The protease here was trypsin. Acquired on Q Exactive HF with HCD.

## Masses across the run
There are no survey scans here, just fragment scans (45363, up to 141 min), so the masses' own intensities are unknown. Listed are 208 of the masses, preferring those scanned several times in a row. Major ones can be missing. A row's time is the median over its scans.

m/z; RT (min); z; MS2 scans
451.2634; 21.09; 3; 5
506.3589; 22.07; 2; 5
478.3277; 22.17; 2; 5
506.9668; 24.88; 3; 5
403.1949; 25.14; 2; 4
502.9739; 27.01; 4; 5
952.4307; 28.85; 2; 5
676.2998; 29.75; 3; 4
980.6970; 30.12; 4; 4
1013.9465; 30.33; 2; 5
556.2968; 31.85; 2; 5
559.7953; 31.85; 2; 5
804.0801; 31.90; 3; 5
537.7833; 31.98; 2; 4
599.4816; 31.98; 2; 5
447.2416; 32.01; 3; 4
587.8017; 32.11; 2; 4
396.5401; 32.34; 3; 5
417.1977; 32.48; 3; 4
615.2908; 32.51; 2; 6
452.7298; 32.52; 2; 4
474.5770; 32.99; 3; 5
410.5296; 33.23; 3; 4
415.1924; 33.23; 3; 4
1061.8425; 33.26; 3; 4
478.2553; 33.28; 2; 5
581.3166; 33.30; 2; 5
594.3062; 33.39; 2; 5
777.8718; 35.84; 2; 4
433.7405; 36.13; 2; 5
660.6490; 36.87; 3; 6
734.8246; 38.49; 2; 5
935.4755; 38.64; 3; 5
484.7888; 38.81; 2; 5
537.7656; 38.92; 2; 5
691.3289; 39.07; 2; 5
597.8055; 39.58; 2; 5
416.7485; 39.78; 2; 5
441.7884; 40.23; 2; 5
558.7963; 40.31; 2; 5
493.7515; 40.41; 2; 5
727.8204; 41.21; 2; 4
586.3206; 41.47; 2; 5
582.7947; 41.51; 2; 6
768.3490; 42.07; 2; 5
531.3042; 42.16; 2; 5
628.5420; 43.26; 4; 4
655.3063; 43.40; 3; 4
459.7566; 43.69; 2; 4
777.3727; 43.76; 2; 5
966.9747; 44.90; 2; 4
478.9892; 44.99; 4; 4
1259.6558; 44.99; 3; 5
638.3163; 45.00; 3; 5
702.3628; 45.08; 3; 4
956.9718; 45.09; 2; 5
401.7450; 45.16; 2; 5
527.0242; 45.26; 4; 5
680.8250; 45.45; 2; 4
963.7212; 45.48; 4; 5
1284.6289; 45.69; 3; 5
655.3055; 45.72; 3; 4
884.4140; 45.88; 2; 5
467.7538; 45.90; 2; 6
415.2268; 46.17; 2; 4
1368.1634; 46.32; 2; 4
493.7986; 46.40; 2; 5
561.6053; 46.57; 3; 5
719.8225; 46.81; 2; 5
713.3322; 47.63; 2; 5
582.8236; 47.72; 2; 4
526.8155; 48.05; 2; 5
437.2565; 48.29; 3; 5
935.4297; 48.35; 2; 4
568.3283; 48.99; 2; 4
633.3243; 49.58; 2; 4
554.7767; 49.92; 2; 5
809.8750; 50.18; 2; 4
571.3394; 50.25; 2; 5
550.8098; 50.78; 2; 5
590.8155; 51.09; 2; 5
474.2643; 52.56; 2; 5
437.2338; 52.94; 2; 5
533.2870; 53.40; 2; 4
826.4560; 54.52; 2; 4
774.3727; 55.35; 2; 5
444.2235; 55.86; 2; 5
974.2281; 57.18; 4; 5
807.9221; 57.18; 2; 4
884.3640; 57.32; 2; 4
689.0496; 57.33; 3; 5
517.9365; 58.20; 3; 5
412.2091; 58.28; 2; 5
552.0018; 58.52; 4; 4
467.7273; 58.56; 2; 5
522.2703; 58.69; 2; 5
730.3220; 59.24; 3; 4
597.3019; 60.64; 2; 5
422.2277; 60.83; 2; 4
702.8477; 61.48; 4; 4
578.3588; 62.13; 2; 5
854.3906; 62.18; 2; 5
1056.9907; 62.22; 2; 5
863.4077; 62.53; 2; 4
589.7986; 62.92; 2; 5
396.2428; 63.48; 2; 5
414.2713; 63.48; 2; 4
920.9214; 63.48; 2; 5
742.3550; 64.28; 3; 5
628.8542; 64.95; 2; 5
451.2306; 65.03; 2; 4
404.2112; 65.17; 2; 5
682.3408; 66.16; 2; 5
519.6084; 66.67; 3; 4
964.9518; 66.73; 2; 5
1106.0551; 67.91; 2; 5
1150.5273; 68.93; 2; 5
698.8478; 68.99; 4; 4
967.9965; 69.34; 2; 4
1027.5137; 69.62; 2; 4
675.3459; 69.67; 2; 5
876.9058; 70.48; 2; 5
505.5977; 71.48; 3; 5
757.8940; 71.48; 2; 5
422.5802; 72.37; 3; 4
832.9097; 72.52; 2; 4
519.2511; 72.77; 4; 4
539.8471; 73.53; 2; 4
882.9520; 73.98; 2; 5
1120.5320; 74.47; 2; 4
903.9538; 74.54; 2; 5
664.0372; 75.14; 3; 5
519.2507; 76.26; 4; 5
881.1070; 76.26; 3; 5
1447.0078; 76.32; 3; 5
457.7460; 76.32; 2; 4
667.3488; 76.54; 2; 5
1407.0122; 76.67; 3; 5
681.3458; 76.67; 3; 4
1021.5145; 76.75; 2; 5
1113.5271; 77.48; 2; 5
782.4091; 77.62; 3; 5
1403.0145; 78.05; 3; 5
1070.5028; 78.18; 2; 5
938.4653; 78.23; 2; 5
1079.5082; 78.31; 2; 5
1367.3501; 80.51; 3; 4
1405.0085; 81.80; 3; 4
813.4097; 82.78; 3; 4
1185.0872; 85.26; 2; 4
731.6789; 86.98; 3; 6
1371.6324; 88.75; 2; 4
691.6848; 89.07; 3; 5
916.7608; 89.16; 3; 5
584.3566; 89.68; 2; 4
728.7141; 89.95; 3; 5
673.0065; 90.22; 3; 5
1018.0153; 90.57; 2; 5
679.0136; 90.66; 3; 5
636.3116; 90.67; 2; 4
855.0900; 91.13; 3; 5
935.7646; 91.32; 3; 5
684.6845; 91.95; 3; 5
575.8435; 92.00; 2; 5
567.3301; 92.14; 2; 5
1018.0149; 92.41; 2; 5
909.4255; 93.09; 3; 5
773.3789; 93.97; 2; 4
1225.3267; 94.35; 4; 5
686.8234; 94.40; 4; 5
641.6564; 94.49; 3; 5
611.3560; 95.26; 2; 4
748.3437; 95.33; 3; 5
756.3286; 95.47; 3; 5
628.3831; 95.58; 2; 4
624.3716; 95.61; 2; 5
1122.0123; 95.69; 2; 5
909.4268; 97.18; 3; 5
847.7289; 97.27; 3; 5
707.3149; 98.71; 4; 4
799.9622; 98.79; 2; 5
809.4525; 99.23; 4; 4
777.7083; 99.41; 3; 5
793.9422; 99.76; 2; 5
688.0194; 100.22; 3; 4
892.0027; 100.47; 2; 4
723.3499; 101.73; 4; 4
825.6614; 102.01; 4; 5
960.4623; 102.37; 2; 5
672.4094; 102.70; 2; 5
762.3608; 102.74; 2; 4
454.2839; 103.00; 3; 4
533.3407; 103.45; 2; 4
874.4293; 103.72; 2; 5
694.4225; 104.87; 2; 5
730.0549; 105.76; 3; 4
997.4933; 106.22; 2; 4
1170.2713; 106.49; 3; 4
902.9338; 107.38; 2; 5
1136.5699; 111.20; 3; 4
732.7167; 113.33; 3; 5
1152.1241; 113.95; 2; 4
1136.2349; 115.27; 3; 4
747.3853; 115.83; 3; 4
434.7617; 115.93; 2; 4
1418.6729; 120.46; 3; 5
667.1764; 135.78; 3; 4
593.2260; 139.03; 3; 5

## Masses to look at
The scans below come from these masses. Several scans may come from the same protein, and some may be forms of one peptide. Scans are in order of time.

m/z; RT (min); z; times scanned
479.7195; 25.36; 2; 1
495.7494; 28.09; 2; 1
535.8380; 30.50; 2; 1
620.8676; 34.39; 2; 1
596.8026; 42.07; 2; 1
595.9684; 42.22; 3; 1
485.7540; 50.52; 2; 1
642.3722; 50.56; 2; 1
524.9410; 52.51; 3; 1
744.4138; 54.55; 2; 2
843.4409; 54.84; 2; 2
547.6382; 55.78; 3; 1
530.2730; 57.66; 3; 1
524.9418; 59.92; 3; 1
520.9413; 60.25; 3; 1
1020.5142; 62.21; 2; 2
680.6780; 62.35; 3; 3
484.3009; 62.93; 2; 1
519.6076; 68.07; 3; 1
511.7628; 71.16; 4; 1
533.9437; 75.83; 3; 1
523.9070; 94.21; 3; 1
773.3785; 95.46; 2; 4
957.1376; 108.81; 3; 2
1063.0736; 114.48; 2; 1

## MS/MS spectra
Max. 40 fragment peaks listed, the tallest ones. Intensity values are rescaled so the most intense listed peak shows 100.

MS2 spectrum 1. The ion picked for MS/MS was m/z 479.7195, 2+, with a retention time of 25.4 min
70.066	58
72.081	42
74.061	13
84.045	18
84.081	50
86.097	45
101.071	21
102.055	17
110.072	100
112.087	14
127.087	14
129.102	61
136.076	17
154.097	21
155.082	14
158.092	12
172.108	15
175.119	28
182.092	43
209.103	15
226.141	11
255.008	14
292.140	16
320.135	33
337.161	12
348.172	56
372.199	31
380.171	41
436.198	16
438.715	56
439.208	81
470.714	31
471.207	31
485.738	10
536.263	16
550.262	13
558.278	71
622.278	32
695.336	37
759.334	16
Rank 1: QAHWNM(ox)R - high, 99%
Peak assignments: 84.045 immonium Q-NH3, 101.071 a1, 110.072 immonium H, 112.087 immonium R-NH3, 158.092 y1-NH3, 172.108 a2, 175.119 y1, 182.092 b2-H2O, 320.135 b3-NH3, 337.161 b3, 348.172 y5-CH4SO++, 372.199 y3-CH4SO, 380.171 y5++, 436.198 y3, 470.714 prec-H2O++, 471.207 prec-NH3++, 558.278 y4-CH4SO, 622.278 y4, 695.336 y5-CH4SO, 759.334 y5

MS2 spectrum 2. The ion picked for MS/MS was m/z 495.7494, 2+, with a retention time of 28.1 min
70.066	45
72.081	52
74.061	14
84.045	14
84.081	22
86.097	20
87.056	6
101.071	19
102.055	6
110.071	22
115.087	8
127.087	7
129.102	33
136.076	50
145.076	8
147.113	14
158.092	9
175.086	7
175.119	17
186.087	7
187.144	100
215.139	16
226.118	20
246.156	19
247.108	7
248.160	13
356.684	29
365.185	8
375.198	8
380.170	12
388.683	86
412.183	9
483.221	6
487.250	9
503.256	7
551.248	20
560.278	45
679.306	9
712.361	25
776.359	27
Rank 1: TIPQADAM(ox)K - high, 99%
Peak assignments: 70.066 immonium P, 74.061 a1, 84.045 immonium Q-NH3, 84.081 immonium K-NH3, 86.097 immonium L/I, 101.071 immonium Q, 129.102 y1-H2O, 147.113 y1, 187.144 a2, 215.139 b2, 226.118 PQ internal, 356.684 y7-CH4SO++, 365.185 y3, 380.170 y7-NH3++, 388.683 y7++, 412.183 PQAD internal, 483.221 PQADA internal, 487.250 y5-CH4SO, 551.248 y5, 679.306 y6, 712.361 y7-CH4SO, 776.359 y7

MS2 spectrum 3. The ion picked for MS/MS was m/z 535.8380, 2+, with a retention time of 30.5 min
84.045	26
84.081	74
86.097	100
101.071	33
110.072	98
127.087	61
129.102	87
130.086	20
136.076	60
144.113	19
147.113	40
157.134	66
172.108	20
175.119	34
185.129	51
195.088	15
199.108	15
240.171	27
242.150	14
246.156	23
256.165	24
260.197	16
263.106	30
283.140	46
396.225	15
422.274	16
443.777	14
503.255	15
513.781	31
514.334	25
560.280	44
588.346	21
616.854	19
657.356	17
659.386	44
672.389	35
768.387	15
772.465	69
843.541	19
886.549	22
Rank 1: ALAALQK(carb)GKK - very low, 15%; ALAALQKGK(carb)K - very low, 10%; something else - medium, 75%
Localization is not certain.
Peak assignments (top candidate): 84.045 immonium Q-NH3, 84.081 immonium K-NH3, 86.097 immonium L/I, 101.071 immonium Q, 129.102 y1-H2O, 130.086 y1-NH3, 147.113 y1, 157.134 a2, 185.129 b2, 256.165 b3, 422.274 b5-H2O, 443.777 y8++, 886.549 y8

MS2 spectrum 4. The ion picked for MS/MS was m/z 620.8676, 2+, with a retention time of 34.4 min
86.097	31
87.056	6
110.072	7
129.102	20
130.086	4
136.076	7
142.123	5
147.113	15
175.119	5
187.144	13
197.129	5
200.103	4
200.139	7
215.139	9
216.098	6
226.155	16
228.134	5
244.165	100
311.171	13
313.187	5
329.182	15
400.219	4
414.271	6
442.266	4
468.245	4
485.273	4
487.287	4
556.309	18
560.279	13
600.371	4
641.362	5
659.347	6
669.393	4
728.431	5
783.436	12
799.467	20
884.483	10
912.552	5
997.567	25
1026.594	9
Rank 1: ITNLAQLKDPK - high, 99%
Peak assignments: 86.097 immonium L/I, 87.056 immonium N, 129.102 y1-H2O, 130.086 y1-NH3, 147.113 y1, 187.144 a2, 197.129 b2-H2O, 200.103 AQ internal, 200.139 NL-CO internal, 215.139 b2, 216.098 TN internal, 226.155 y2-H2O, 228.134 NL internal, 244.165 y2, 311.171 b3-H2O, 313.187 LAQ internal, 329.182 b3, 400.219 TNLA internal, 414.271 a4, 442.266 b4, 485.273 QLKD internal, 487.287 y4, 600.371 y5, 641.362 b6, 728.431 y6, 799.467 y7, 912.552 y8, 997.567 b9, 1026.594 y9

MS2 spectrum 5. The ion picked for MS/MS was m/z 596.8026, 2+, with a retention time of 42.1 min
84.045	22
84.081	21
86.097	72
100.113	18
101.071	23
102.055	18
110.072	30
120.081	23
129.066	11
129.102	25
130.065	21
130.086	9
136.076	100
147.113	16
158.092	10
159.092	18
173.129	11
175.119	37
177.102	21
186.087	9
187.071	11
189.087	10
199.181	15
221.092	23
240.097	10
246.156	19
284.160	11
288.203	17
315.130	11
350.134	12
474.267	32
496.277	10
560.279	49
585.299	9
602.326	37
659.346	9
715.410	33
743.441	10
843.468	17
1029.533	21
Rank 1: YGEQLQGELR - high, 99%
Peak assignments: 84.045 immonium E-H2O, 86.097 immonium L/I, 101.071 immonium Q, 102.055 immonium E, 136.076 immonium Y, 158.092 y1-NH3, 175.119 y1, 186.087 QG internal, 187.071 GE internal, 221.092 b2, 288.203 y2, 315.130 GEQ internal, 350.134 b3, 474.267 y4, 585.299 y5-NH3, 602.326 y5, 715.410 y6, 843.468 y7, 1029.533 y9

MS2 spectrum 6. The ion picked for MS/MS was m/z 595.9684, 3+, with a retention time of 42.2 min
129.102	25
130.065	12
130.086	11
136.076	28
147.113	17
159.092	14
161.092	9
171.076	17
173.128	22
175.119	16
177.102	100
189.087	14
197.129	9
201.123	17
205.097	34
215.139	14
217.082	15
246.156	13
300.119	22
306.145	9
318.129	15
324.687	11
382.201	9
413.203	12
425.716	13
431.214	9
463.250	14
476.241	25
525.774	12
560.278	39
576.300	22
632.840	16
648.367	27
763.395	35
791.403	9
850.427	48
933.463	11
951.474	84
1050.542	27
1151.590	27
Rank 1: GFTSEITVTSN(deam)GKSASAK - high, 99%
Peak assignments: 129.102 y1-H2O, 130.086 y1-NH3, 147.113 y1, 161.092 TS-CO internal, 171.076 TS-H2O internal, 177.102 a2, 189.087 TS internal, 197.129 IT-H2O internal, 201.123 y2-NH3, 205.097 b2, 215.139 IT internal, 217.082 SE internal, 300.119 TSE-H2O internal, 306.145 b3, 318.129 TSE internal, 324.687 y7++, 382.201 y8++, 425.716 y9++, 431.214 TSEI internal, 463.250 y5, 476.241 y10++, 525.774 y11++, 576.300 y12++, 632.840 y13++, 648.367 y7, 763.395 y8, 791.403 y16++, 850.427 y9, 933.463 y10-H2O, 951.474 y10, 1050.542 y11, 1151.590 y12

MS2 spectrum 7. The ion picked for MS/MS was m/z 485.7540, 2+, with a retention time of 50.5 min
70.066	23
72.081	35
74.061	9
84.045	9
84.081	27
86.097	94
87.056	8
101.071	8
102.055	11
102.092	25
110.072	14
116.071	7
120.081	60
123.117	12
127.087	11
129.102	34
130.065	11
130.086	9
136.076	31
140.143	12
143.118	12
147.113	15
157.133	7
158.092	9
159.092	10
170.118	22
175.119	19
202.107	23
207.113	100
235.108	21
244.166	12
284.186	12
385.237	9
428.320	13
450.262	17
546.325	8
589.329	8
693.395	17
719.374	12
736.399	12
Rank 1: SFFDGVK(carb)K - low, 40%; something else - low, 60%
Peak assignments: 72.081 immonium V, 84.081 immonium K-NH3, 120.081 immonium F, 129.102 y1-H2O, 130.086 y1-NH3, 147.113 y1, 207.113 a2, 235.108 b2, 589.329 y5, 719.374 y6-NH3, 736.399 y6

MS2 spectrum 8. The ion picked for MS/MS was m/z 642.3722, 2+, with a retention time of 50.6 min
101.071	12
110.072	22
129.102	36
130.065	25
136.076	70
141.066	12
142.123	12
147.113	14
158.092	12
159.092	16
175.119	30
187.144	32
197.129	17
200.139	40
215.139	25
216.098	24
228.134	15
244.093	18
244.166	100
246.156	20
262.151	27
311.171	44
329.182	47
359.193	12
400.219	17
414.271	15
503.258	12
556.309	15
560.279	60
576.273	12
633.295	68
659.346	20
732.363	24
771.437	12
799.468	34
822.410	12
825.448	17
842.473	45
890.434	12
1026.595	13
Against scan 4, this peptide measures about 43.01 Da heavier. Shared peaks include scan 4's b2, b3, y1 and y2. Moved by the same mass: that scan's y6 to 771.437, y7 to 842.473.
Rank 1: ITNLAQLK(carb)DPK - fairly high, 90%
Peak assignments: 101.071 immonium Q, 129.102 y1-H2O, 147.113 y1, 187.144 a2, 197.129 b2-H2O, 215.139 b2, 244.166 y2, 311.171 b3-H2O, 329.182 b3, 359.193 y3, 400.219 LK(carb)D internal, 771.437 y6, 825.448 y7-NH3, 842.473 y7

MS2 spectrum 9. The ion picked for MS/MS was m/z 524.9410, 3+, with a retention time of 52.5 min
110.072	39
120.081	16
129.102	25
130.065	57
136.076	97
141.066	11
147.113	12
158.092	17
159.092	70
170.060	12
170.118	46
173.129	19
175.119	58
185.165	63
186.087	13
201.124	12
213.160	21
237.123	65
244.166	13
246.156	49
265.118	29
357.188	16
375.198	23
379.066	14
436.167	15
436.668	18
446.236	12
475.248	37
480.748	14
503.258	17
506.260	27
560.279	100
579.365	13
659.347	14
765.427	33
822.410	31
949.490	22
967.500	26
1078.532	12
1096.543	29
Rank 1: IVTYEW(ox)GEYLKR - fairly high, 90%
Peak assignments: 136.076 immonium Y, 158.092 y1-NH3, 159.092 immonium W, 173.129 VT-CO internal, 175.119 y1, 185.165 a2, 201.124 VT internal, 213.160 b2, 237.123 TY-CO internal, 265.118 TY internal, 475.248 y7-H2O++, 579.365 y4, 765.427 y6, 949.490 y7-H2O, 967.500 y7, 1078.532 y8-H2O, 1096.543 y8

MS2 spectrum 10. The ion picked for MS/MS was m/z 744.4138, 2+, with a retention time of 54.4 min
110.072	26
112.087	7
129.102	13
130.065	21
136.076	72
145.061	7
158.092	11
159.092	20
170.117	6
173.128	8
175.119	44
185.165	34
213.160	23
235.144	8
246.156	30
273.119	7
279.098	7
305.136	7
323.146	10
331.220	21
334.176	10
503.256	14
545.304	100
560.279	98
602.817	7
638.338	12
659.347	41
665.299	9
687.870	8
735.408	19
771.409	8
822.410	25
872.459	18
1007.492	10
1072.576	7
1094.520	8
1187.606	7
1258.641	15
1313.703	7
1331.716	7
Rank 1: LVADSITSQLERR - high, 99%
Peak assignments: 112.087 immonium R-NH3, 158.092 y1-NH3, 175.119 y1, 185.165 a2, 213.160 b2, 331.220 y2, 545.304 y9++, 602.817 y10++, 638.338 y11++, 687.870 y12++, 735.408 prec-H2O++, 771.409 y6-NH3, 872.459 y7-NH3, 1072.576 y9-NH3, 1187.606 y10-NH3, 1258.641 y11-NH3, 1313.703 b12

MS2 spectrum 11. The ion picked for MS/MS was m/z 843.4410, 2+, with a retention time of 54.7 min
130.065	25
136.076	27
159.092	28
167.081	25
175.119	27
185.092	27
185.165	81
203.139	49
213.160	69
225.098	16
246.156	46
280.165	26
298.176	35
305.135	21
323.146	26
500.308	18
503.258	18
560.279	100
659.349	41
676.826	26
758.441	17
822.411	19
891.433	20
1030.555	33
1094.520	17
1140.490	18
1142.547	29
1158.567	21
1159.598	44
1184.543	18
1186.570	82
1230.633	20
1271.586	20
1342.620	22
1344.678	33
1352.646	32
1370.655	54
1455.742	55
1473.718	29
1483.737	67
Rank 1: VLENAEGDRTTPSIIA - high, 99%
Peak assignments: 167.081 PS-H2O internal, 185.092 PS internal, 185.165 a2, 203.139 y2, 213.160 b2, 280.165 PSI-H2O internal, 298.176 PSI internal, 500.308 y5, 676.826 b13-H2O++, 1030.555 y10, 1159.598 y11, 1186.570 b11, 1230.633 y12, 1344.678 y13, 1352.646 b13-H2O, 1370.655 b13, 1455.742 a14, 1473.718 y14, 1483.737 b14

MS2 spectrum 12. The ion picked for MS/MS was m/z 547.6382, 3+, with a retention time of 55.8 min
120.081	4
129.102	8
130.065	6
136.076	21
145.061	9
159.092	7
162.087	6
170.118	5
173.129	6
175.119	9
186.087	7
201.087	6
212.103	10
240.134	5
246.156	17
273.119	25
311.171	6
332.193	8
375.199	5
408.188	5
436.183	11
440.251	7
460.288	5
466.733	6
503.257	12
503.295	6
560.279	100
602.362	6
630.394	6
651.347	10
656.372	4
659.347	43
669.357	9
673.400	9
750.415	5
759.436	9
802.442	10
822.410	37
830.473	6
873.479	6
Rank 1: VGTVTPNVAEAVK(carb)NAK - low, 40%; something else - low, 60%
Peak assignments: 129.102 a2, 240.134 b3-H2O, 332.193 y3, 440.251 b5-H2O, 503.295 y4, 602.362 y5, 651.347 b7-H2O, 656.372 y6-NH3, 669.357 b7, 673.400 y6, 750.415 b8-H2O, 802.442 y7, 873.479 y8

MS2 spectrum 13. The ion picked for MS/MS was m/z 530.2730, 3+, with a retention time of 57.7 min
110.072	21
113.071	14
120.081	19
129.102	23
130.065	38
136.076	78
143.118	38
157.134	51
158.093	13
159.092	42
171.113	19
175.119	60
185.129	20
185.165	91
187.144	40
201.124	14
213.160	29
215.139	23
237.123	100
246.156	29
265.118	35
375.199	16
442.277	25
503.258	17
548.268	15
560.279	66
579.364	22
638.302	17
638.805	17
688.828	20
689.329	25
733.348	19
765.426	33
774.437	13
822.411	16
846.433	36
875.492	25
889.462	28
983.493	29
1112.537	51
Compared with scan 9, this peptide measures about 16.00 Da heavier. Shared peaks include that scan's b2, y1, y4 and y6. Shifted by that mass: scan 9's y7 to 983.493, y8 to 1112.537.
Rank 1: IVTYEW(diox)GEYLKR - fairly high, 90%
Peak assignments: 136.076 immonium Y, 158.093 y1-NH3, 159.092 immonium W, 175.119 y1, 185.165 a2, 213.160 b2, 579.364 y4, 638.302 y9++, 638.805 y9++ M+1, 688.828 y10++, 689.329 y10++ M+1, 765.426 y6, 983.493 y7, 1112.537 y8

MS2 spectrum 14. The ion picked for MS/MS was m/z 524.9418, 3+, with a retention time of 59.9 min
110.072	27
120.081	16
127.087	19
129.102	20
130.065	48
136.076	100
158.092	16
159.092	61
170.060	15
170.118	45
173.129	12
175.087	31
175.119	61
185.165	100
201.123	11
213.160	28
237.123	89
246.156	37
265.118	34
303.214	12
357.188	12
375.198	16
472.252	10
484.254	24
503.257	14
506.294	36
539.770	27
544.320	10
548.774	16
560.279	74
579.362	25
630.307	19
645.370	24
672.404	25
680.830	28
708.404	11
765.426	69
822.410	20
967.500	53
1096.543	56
Same precursor as scan 9, but 7 min later. The peaks in common include that scan's b2, y1, y4, y6, y7 and y8.
Rank 1: IVTYEW(ox)GEYLKR - fairly high, 90%
Peak assignments: 136.076 immonium Y, 158.092 y1-NH3, 159.092 immonium W, 173.129 VT-CO internal, 175.119 y1, 185.165 a2, 201.123 VT internal, 213.160 b2, 237.123 TY-CO internal, 265.118 TY internal, 303.214 y2, 484.254 y7++, 539.770 y8-H2O++, 548.774 y8++, 579.362 y4, 630.307 y9++, 680.830 y10++, 708.404 y5, 765.426 y6, 967.500 y7, 1096.543 y8

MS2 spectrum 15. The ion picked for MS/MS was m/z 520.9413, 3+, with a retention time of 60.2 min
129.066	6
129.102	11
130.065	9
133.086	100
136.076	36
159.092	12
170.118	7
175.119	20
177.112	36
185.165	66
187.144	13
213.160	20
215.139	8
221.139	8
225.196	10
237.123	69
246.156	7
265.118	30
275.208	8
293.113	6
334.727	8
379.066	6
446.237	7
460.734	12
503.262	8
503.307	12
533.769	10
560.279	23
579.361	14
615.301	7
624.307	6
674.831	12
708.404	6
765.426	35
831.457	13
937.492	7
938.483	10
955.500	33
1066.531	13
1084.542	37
Against scan 9, this peptide measures about 12.00 Da lighter. The peaks in common include that scan's b2, y1, y4 and y6. Shifted by that mass: scan 9's y7 to 955.500, y8 to 1084.542.
Rank 1: IVTYEW(kyn)GEYLKR - fairly high, 90%
Peak assignments: 136.076 immonium Y, 159.092 immonium W, 175.119 y1, 185.165 a2, 213.160 b2, 237.123 TY-CO internal, 265.118 TY internal, 293.113 YE internal, 533.769 y8-H2O++, 579.361 y4, 615.301 y9-H2O++, 624.307 y9++, 674.831 y10++, 708.404 y5, 765.426 y6, 937.492 y7-H2O, 955.500 y7, 1066.531 y8-H2O, 1084.542 y8

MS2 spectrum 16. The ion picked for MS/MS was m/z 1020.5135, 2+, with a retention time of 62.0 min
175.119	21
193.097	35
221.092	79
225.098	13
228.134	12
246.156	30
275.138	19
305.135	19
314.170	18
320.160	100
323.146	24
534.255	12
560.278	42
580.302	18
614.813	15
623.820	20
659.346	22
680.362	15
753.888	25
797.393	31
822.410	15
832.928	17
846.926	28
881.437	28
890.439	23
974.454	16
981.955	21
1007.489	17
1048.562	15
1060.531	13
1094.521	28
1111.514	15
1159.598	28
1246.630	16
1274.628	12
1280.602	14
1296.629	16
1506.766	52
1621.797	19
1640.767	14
Rank 1: GYVVDPLGKHHFENVSVE(me) - fairly high, 85%; something else - very low, 15%
Peak assignments: 193.097 a2, 221.092 b2, 314.170 VVD internal, 320.160 b3, 534.255 b5, 753.888 y13++, 797.393 b14++, 846.926 b15++, 881.437 b16-H2O++, 890.439 b16++, 974.454 y8, 1048.562 b10-H2O, 1111.514 y9, 1296.629 y11, 1506.766 y13, 1621.797 y14

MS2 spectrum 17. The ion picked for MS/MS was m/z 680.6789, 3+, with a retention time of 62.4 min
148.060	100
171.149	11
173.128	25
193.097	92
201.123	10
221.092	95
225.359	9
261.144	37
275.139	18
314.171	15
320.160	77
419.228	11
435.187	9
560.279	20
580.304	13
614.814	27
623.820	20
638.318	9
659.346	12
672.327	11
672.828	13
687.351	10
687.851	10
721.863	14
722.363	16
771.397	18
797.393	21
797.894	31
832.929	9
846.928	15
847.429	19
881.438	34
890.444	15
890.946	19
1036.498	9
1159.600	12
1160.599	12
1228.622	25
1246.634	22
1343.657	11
The same neutral mass and time as scan 16, whose b2, b3, b14++, b15++ and b16++ are here too. So this is probably the same peptide, although on its own this scan gives no match.
Rank 1: no reliable match

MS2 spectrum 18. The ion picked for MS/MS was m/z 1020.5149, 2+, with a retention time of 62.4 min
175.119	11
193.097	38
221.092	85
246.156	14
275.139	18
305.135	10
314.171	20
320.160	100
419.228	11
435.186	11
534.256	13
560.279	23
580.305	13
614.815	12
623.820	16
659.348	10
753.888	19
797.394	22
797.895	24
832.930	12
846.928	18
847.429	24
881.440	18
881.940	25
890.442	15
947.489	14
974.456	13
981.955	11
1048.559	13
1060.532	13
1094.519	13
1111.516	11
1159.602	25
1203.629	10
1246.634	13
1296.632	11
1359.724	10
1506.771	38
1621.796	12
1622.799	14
Same precursor as scan 16 and at about the same time. The peaks in common include that scan's b15++, b16++, y8, y9, y11, y13, y13++ and y14.
Rank 1: GYVVDPLGKHHFENVSVE(me) - fairly high, 90%
Peak assignments: 193.097 a2, 221.092 b2, 314.171 VVD internal, 320.160 b3, 419.228 b4, 534.256 b5, 753.888 y13++, 797.394 b14++, 797.895 b14++ M+1, 846.928 b15++, 847.429 b15++ M+1, 881.440 b16-H2O++, 881.940 b16-H2O++ M+1, 890.442 b16++, 974.456 y8, 1048.559 b10-H2O, 1111.516 y9, 1203.629 b11, 1296.632 y11, 1506.771 y13, 1621.796 y14, 1622.799 y14 M+1

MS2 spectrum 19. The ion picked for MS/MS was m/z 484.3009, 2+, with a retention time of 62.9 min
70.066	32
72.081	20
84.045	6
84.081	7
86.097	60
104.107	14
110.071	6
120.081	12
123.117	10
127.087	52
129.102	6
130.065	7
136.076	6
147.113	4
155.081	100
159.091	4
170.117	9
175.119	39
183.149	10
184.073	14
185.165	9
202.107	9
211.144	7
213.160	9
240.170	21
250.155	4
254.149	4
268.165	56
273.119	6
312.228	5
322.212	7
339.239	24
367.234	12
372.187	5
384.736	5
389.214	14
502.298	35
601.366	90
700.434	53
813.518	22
Rank 1: GPLVVLVDR - high, 99%
Peak assignments: 70.066 immonium P, 72.081 immonium V, 86.097 immonium L/I, 127.087 a2, 155.081 b2, 175.119 y1, 183.149 PL-CO internal, 185.165 LV-CO internal, 211.144 PL internal, 213.160 LV internal, 240.170 a3, 250.155 b3-H2O, 268.165 b3, 273.119 y2-NH3, 312.228 LVV internal, 339.239 a4, 367.234 b4, 372.187 y3-NH3, 389.214 y3, 502.298 y4, 601.366 y5, 700.434 y6, 813.518 y7

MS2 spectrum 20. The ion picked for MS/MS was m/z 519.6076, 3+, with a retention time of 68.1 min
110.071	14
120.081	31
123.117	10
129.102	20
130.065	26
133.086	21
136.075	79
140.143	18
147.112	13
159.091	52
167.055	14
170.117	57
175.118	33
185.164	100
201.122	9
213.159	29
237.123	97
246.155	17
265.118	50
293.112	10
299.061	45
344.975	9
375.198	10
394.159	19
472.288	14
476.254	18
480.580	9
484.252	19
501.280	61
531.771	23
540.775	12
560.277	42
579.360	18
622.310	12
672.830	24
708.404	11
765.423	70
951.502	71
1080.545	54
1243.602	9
Against scan 15, this peptide measures about 4.00 Da lighter. The peaks in common include that scan's b2, y1, y4, y5 and y6. Moved by the same mass, divided by the ion's charge: scan 15's y7 to 951.502, y8 to 1080.545, y9++ to 622.310, y10++ to 672.830.
Rank 1: IVTYEWGEYLKR - high, 99%
Peak assignments: 136.075 immonium Y, 159.091 immonium W, 175.118 y1, 185.164 a2, 201.122 VT internal, 213.159 b2, 237.123 TY-CO internal, 265.118 TY internal, 293.112 YE internal, 394.159 TYE internal, 476.254 y7++, 531.771 y8-H2O++, 540.775 y8++, 579.360 y4, 622.310 y9++, 672.830 y10++, 708.404 y5, 765.423 y6, 951.502 y7, 1080.545 y8, 1243.602 y9

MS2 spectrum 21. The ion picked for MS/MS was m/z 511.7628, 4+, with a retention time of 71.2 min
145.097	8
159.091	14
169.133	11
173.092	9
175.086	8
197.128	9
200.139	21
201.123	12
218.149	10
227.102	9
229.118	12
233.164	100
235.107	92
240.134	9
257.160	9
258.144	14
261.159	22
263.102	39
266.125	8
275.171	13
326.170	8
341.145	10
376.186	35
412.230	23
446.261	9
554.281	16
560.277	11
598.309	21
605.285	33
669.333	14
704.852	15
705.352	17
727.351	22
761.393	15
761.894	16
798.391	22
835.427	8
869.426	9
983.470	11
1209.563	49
Rank 1: FLDFLAKPENAAEWHQK - high, 99%
Peak assignments: 159.091 immonium W, 200.139 AK internal, 201.123 LD-CO internal, 227.102 PE internal, 229.118 LD internal, 233.164 a2, 235.107 DF-CO internal, 257.160 y2-H2O, 258.144 y2-NH3, 261.159 b2, 263.102 DF internal, 266.125 HQ internal, 275.171 y2, 341.145 PEN internal, 376.186 b3, 412.230 y3, 598.309 y4, 605.285 y10++, 669.333 y11++, 704.852 y12++, 705.352 y12++ M+1, 727.351 y5, 761.393 y13++, 761.894 y13++ M+1, 798.391 y6, 869.426 y7, 983.470 y8, 1209.563 y10

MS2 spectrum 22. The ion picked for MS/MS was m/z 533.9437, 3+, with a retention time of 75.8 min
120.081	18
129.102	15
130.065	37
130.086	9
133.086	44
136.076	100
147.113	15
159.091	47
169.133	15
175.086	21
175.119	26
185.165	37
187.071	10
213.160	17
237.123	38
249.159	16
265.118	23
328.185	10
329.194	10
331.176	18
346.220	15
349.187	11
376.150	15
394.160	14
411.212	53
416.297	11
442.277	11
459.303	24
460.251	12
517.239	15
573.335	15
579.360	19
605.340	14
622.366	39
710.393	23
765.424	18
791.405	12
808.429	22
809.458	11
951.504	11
Relative to scan 20, this peptide measures about 43.01 Da heavier. The peaks in common include scan 20's b2 and y1. Moved by the same mass: that scan's y4 to 622.366, y6 to 808.429.
Rank 1: IVTYEWGEYLK(carb)R - fairly high, 90%
Peak assignments: 136.076 immonium Y, 159.091 immonium W, 175.119 y1, 185.165 a2, 187.071 GE internal, 213.160 b2, 237.123 TY-CO internal, 265.118 TY internal, 329.194 y2-NH3, 346.220 y2, 376.150 TYE-H2O internal, 394.160 TYE internal, 442.277 y3-NH3, 459.303 y3, 605.340 y4-NH3, 622.366 y4, 791.405 y6-NH3, 808.429 y6

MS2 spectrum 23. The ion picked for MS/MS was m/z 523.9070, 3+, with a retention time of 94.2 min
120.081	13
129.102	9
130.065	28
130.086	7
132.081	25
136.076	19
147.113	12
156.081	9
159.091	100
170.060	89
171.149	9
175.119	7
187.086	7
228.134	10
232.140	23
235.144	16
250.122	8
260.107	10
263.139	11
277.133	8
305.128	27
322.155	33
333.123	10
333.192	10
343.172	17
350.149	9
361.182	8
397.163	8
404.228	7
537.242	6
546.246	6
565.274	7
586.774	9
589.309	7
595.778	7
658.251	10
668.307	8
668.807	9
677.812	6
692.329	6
Rank 1: no confident match

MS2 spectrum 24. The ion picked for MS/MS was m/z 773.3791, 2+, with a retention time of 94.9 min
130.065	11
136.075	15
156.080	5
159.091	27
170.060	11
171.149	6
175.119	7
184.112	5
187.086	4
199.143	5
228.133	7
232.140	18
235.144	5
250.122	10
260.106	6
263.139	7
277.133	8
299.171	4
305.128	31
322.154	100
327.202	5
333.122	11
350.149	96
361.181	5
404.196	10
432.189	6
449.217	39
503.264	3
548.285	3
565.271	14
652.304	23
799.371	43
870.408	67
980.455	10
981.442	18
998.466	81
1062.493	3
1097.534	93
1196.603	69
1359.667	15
Rank 1: WYVVQAFSGFEGR - high, 99%
Peak assignments: 136.075 immonium Y, 159.091 immonium W, 171.149 VV-CO internal, 175.119 y1, 199.143 VV internal, 228.133 VQ internal, 232.140 y2, 235.144 YV-CO internal, 263.139 YV internal, 299.171 VQA internal, 322.154 a2, 327.202 VVQ internal, 350.149 b2, 361.181 y3, 449.217 b3, 548.285 b4, 565.271 y5, 652.304 y6, 799.371 y7, 870.408 y8, 980.455 y9-H2O, 981.442 y9-NH3, 998.466 y9, 1097.534 y10, 1196.603 y11, 1359.667 y12

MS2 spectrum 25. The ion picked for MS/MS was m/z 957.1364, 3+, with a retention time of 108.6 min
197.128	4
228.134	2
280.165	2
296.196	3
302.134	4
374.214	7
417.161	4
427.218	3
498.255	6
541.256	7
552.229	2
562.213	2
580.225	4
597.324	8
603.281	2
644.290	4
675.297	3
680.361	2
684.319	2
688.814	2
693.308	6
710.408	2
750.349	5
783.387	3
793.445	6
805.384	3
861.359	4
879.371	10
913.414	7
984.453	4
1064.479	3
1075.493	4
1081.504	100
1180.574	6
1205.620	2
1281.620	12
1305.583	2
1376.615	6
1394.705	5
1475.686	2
Rank 1: TAEDYLGEPVTEAVITVPAYFNDAQR - high, 99%
Peak assignments: 197.128 PV internal, 302.134 b3, 374.214 y3, 417.161 b4, 427.218 EPVT internal, 498.255 PVTEA internal, 541.256 y9++, 552.229 a5, 562.213 b5-H2O, 580.225 b5, 597.324 PVTEAV internal, 603.281 y5, 675.297 b6-H2O, 693.308 b6, 750.349 y6, 861.359 b8-H2O, 879.371 b8, 913.414 y7, 984.453 y8, 1064.479 y9-NH3, 1075.493 b10, 1081.504 y9, 1180.574 y10, 1281.620 y11, 1305.583 b12, 1376.615 b13, 1394.705 y12, 1475.686 b14

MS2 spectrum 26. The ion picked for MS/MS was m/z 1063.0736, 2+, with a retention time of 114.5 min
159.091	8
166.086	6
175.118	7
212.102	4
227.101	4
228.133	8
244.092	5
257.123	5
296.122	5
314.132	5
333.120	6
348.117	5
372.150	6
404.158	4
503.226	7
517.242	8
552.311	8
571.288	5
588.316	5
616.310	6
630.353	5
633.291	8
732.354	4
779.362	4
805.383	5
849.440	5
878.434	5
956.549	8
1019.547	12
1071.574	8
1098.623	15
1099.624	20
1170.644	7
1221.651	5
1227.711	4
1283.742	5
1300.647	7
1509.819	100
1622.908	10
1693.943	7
Rank 1: VM(ox)GQALPELVDQVVEVVQR - high, 99%
Peak assignments: 175.118 y1, 227.101 PE internal, 228.133 QV internal, 244.092 DQ internal, 257.123 GQA internal, 333.120 M(ox)GQ internal, 404.158 M(ox)GQA internal, 503.226 b5, 552.311 b6-CH4SO, 588.316 a6, 616.310 b6, 630.353 y5, 956.549 y8, 1071.574 y9, 1170.644 y10, 1509.819 y13, 1622.908 y14, 1693.943 y15

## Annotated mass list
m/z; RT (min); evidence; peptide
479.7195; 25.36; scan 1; QAHWNM(ox)R
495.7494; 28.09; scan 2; TIPQADAM(ox)K
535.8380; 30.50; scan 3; ALAALQK(carb)GKK (only a guess)
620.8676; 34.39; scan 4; ITNLAQLKDPK
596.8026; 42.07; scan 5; YGEQLQGELR
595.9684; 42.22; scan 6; GFTSEITVTSN(deam)GKSASAK
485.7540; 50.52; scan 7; SFFDGVK(carb)K (only a guess)
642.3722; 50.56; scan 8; ITNLAQLK(carb)DPK
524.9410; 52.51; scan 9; IVTYEW(ox)GEYLKR
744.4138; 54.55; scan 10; LVADSITSQLERR
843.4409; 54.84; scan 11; VLENAEGDRTTPSIIA
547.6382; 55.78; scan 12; VGTVTPNVAEAVK(carb)NAK (only a guess)
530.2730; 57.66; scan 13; IVTYEW(diox)GEYLKR
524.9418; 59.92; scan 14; IVTYEW(ox)GEYLKR
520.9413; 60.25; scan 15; IVTYEW(kyn)GEYLKR
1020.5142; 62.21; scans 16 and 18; GYVVDPLGKHHFENVSVE(me)
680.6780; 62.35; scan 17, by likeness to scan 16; GYVVDPLGKHHFENVSVE(me)
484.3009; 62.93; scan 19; GPLVVLVDR
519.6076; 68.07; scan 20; IVTYEWGEYLKR
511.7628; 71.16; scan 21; FLDFLAKPENAAEWHQK
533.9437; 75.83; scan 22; IVTYEWGEYLK(carb)R
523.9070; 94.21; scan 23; no label
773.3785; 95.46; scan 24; WYVVQAFSGFEGR
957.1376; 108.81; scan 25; TAEDYLGEPVTEAVITVPAYFNDAQR
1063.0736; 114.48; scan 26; VM(ox)GQALPELVDQVVEVVQR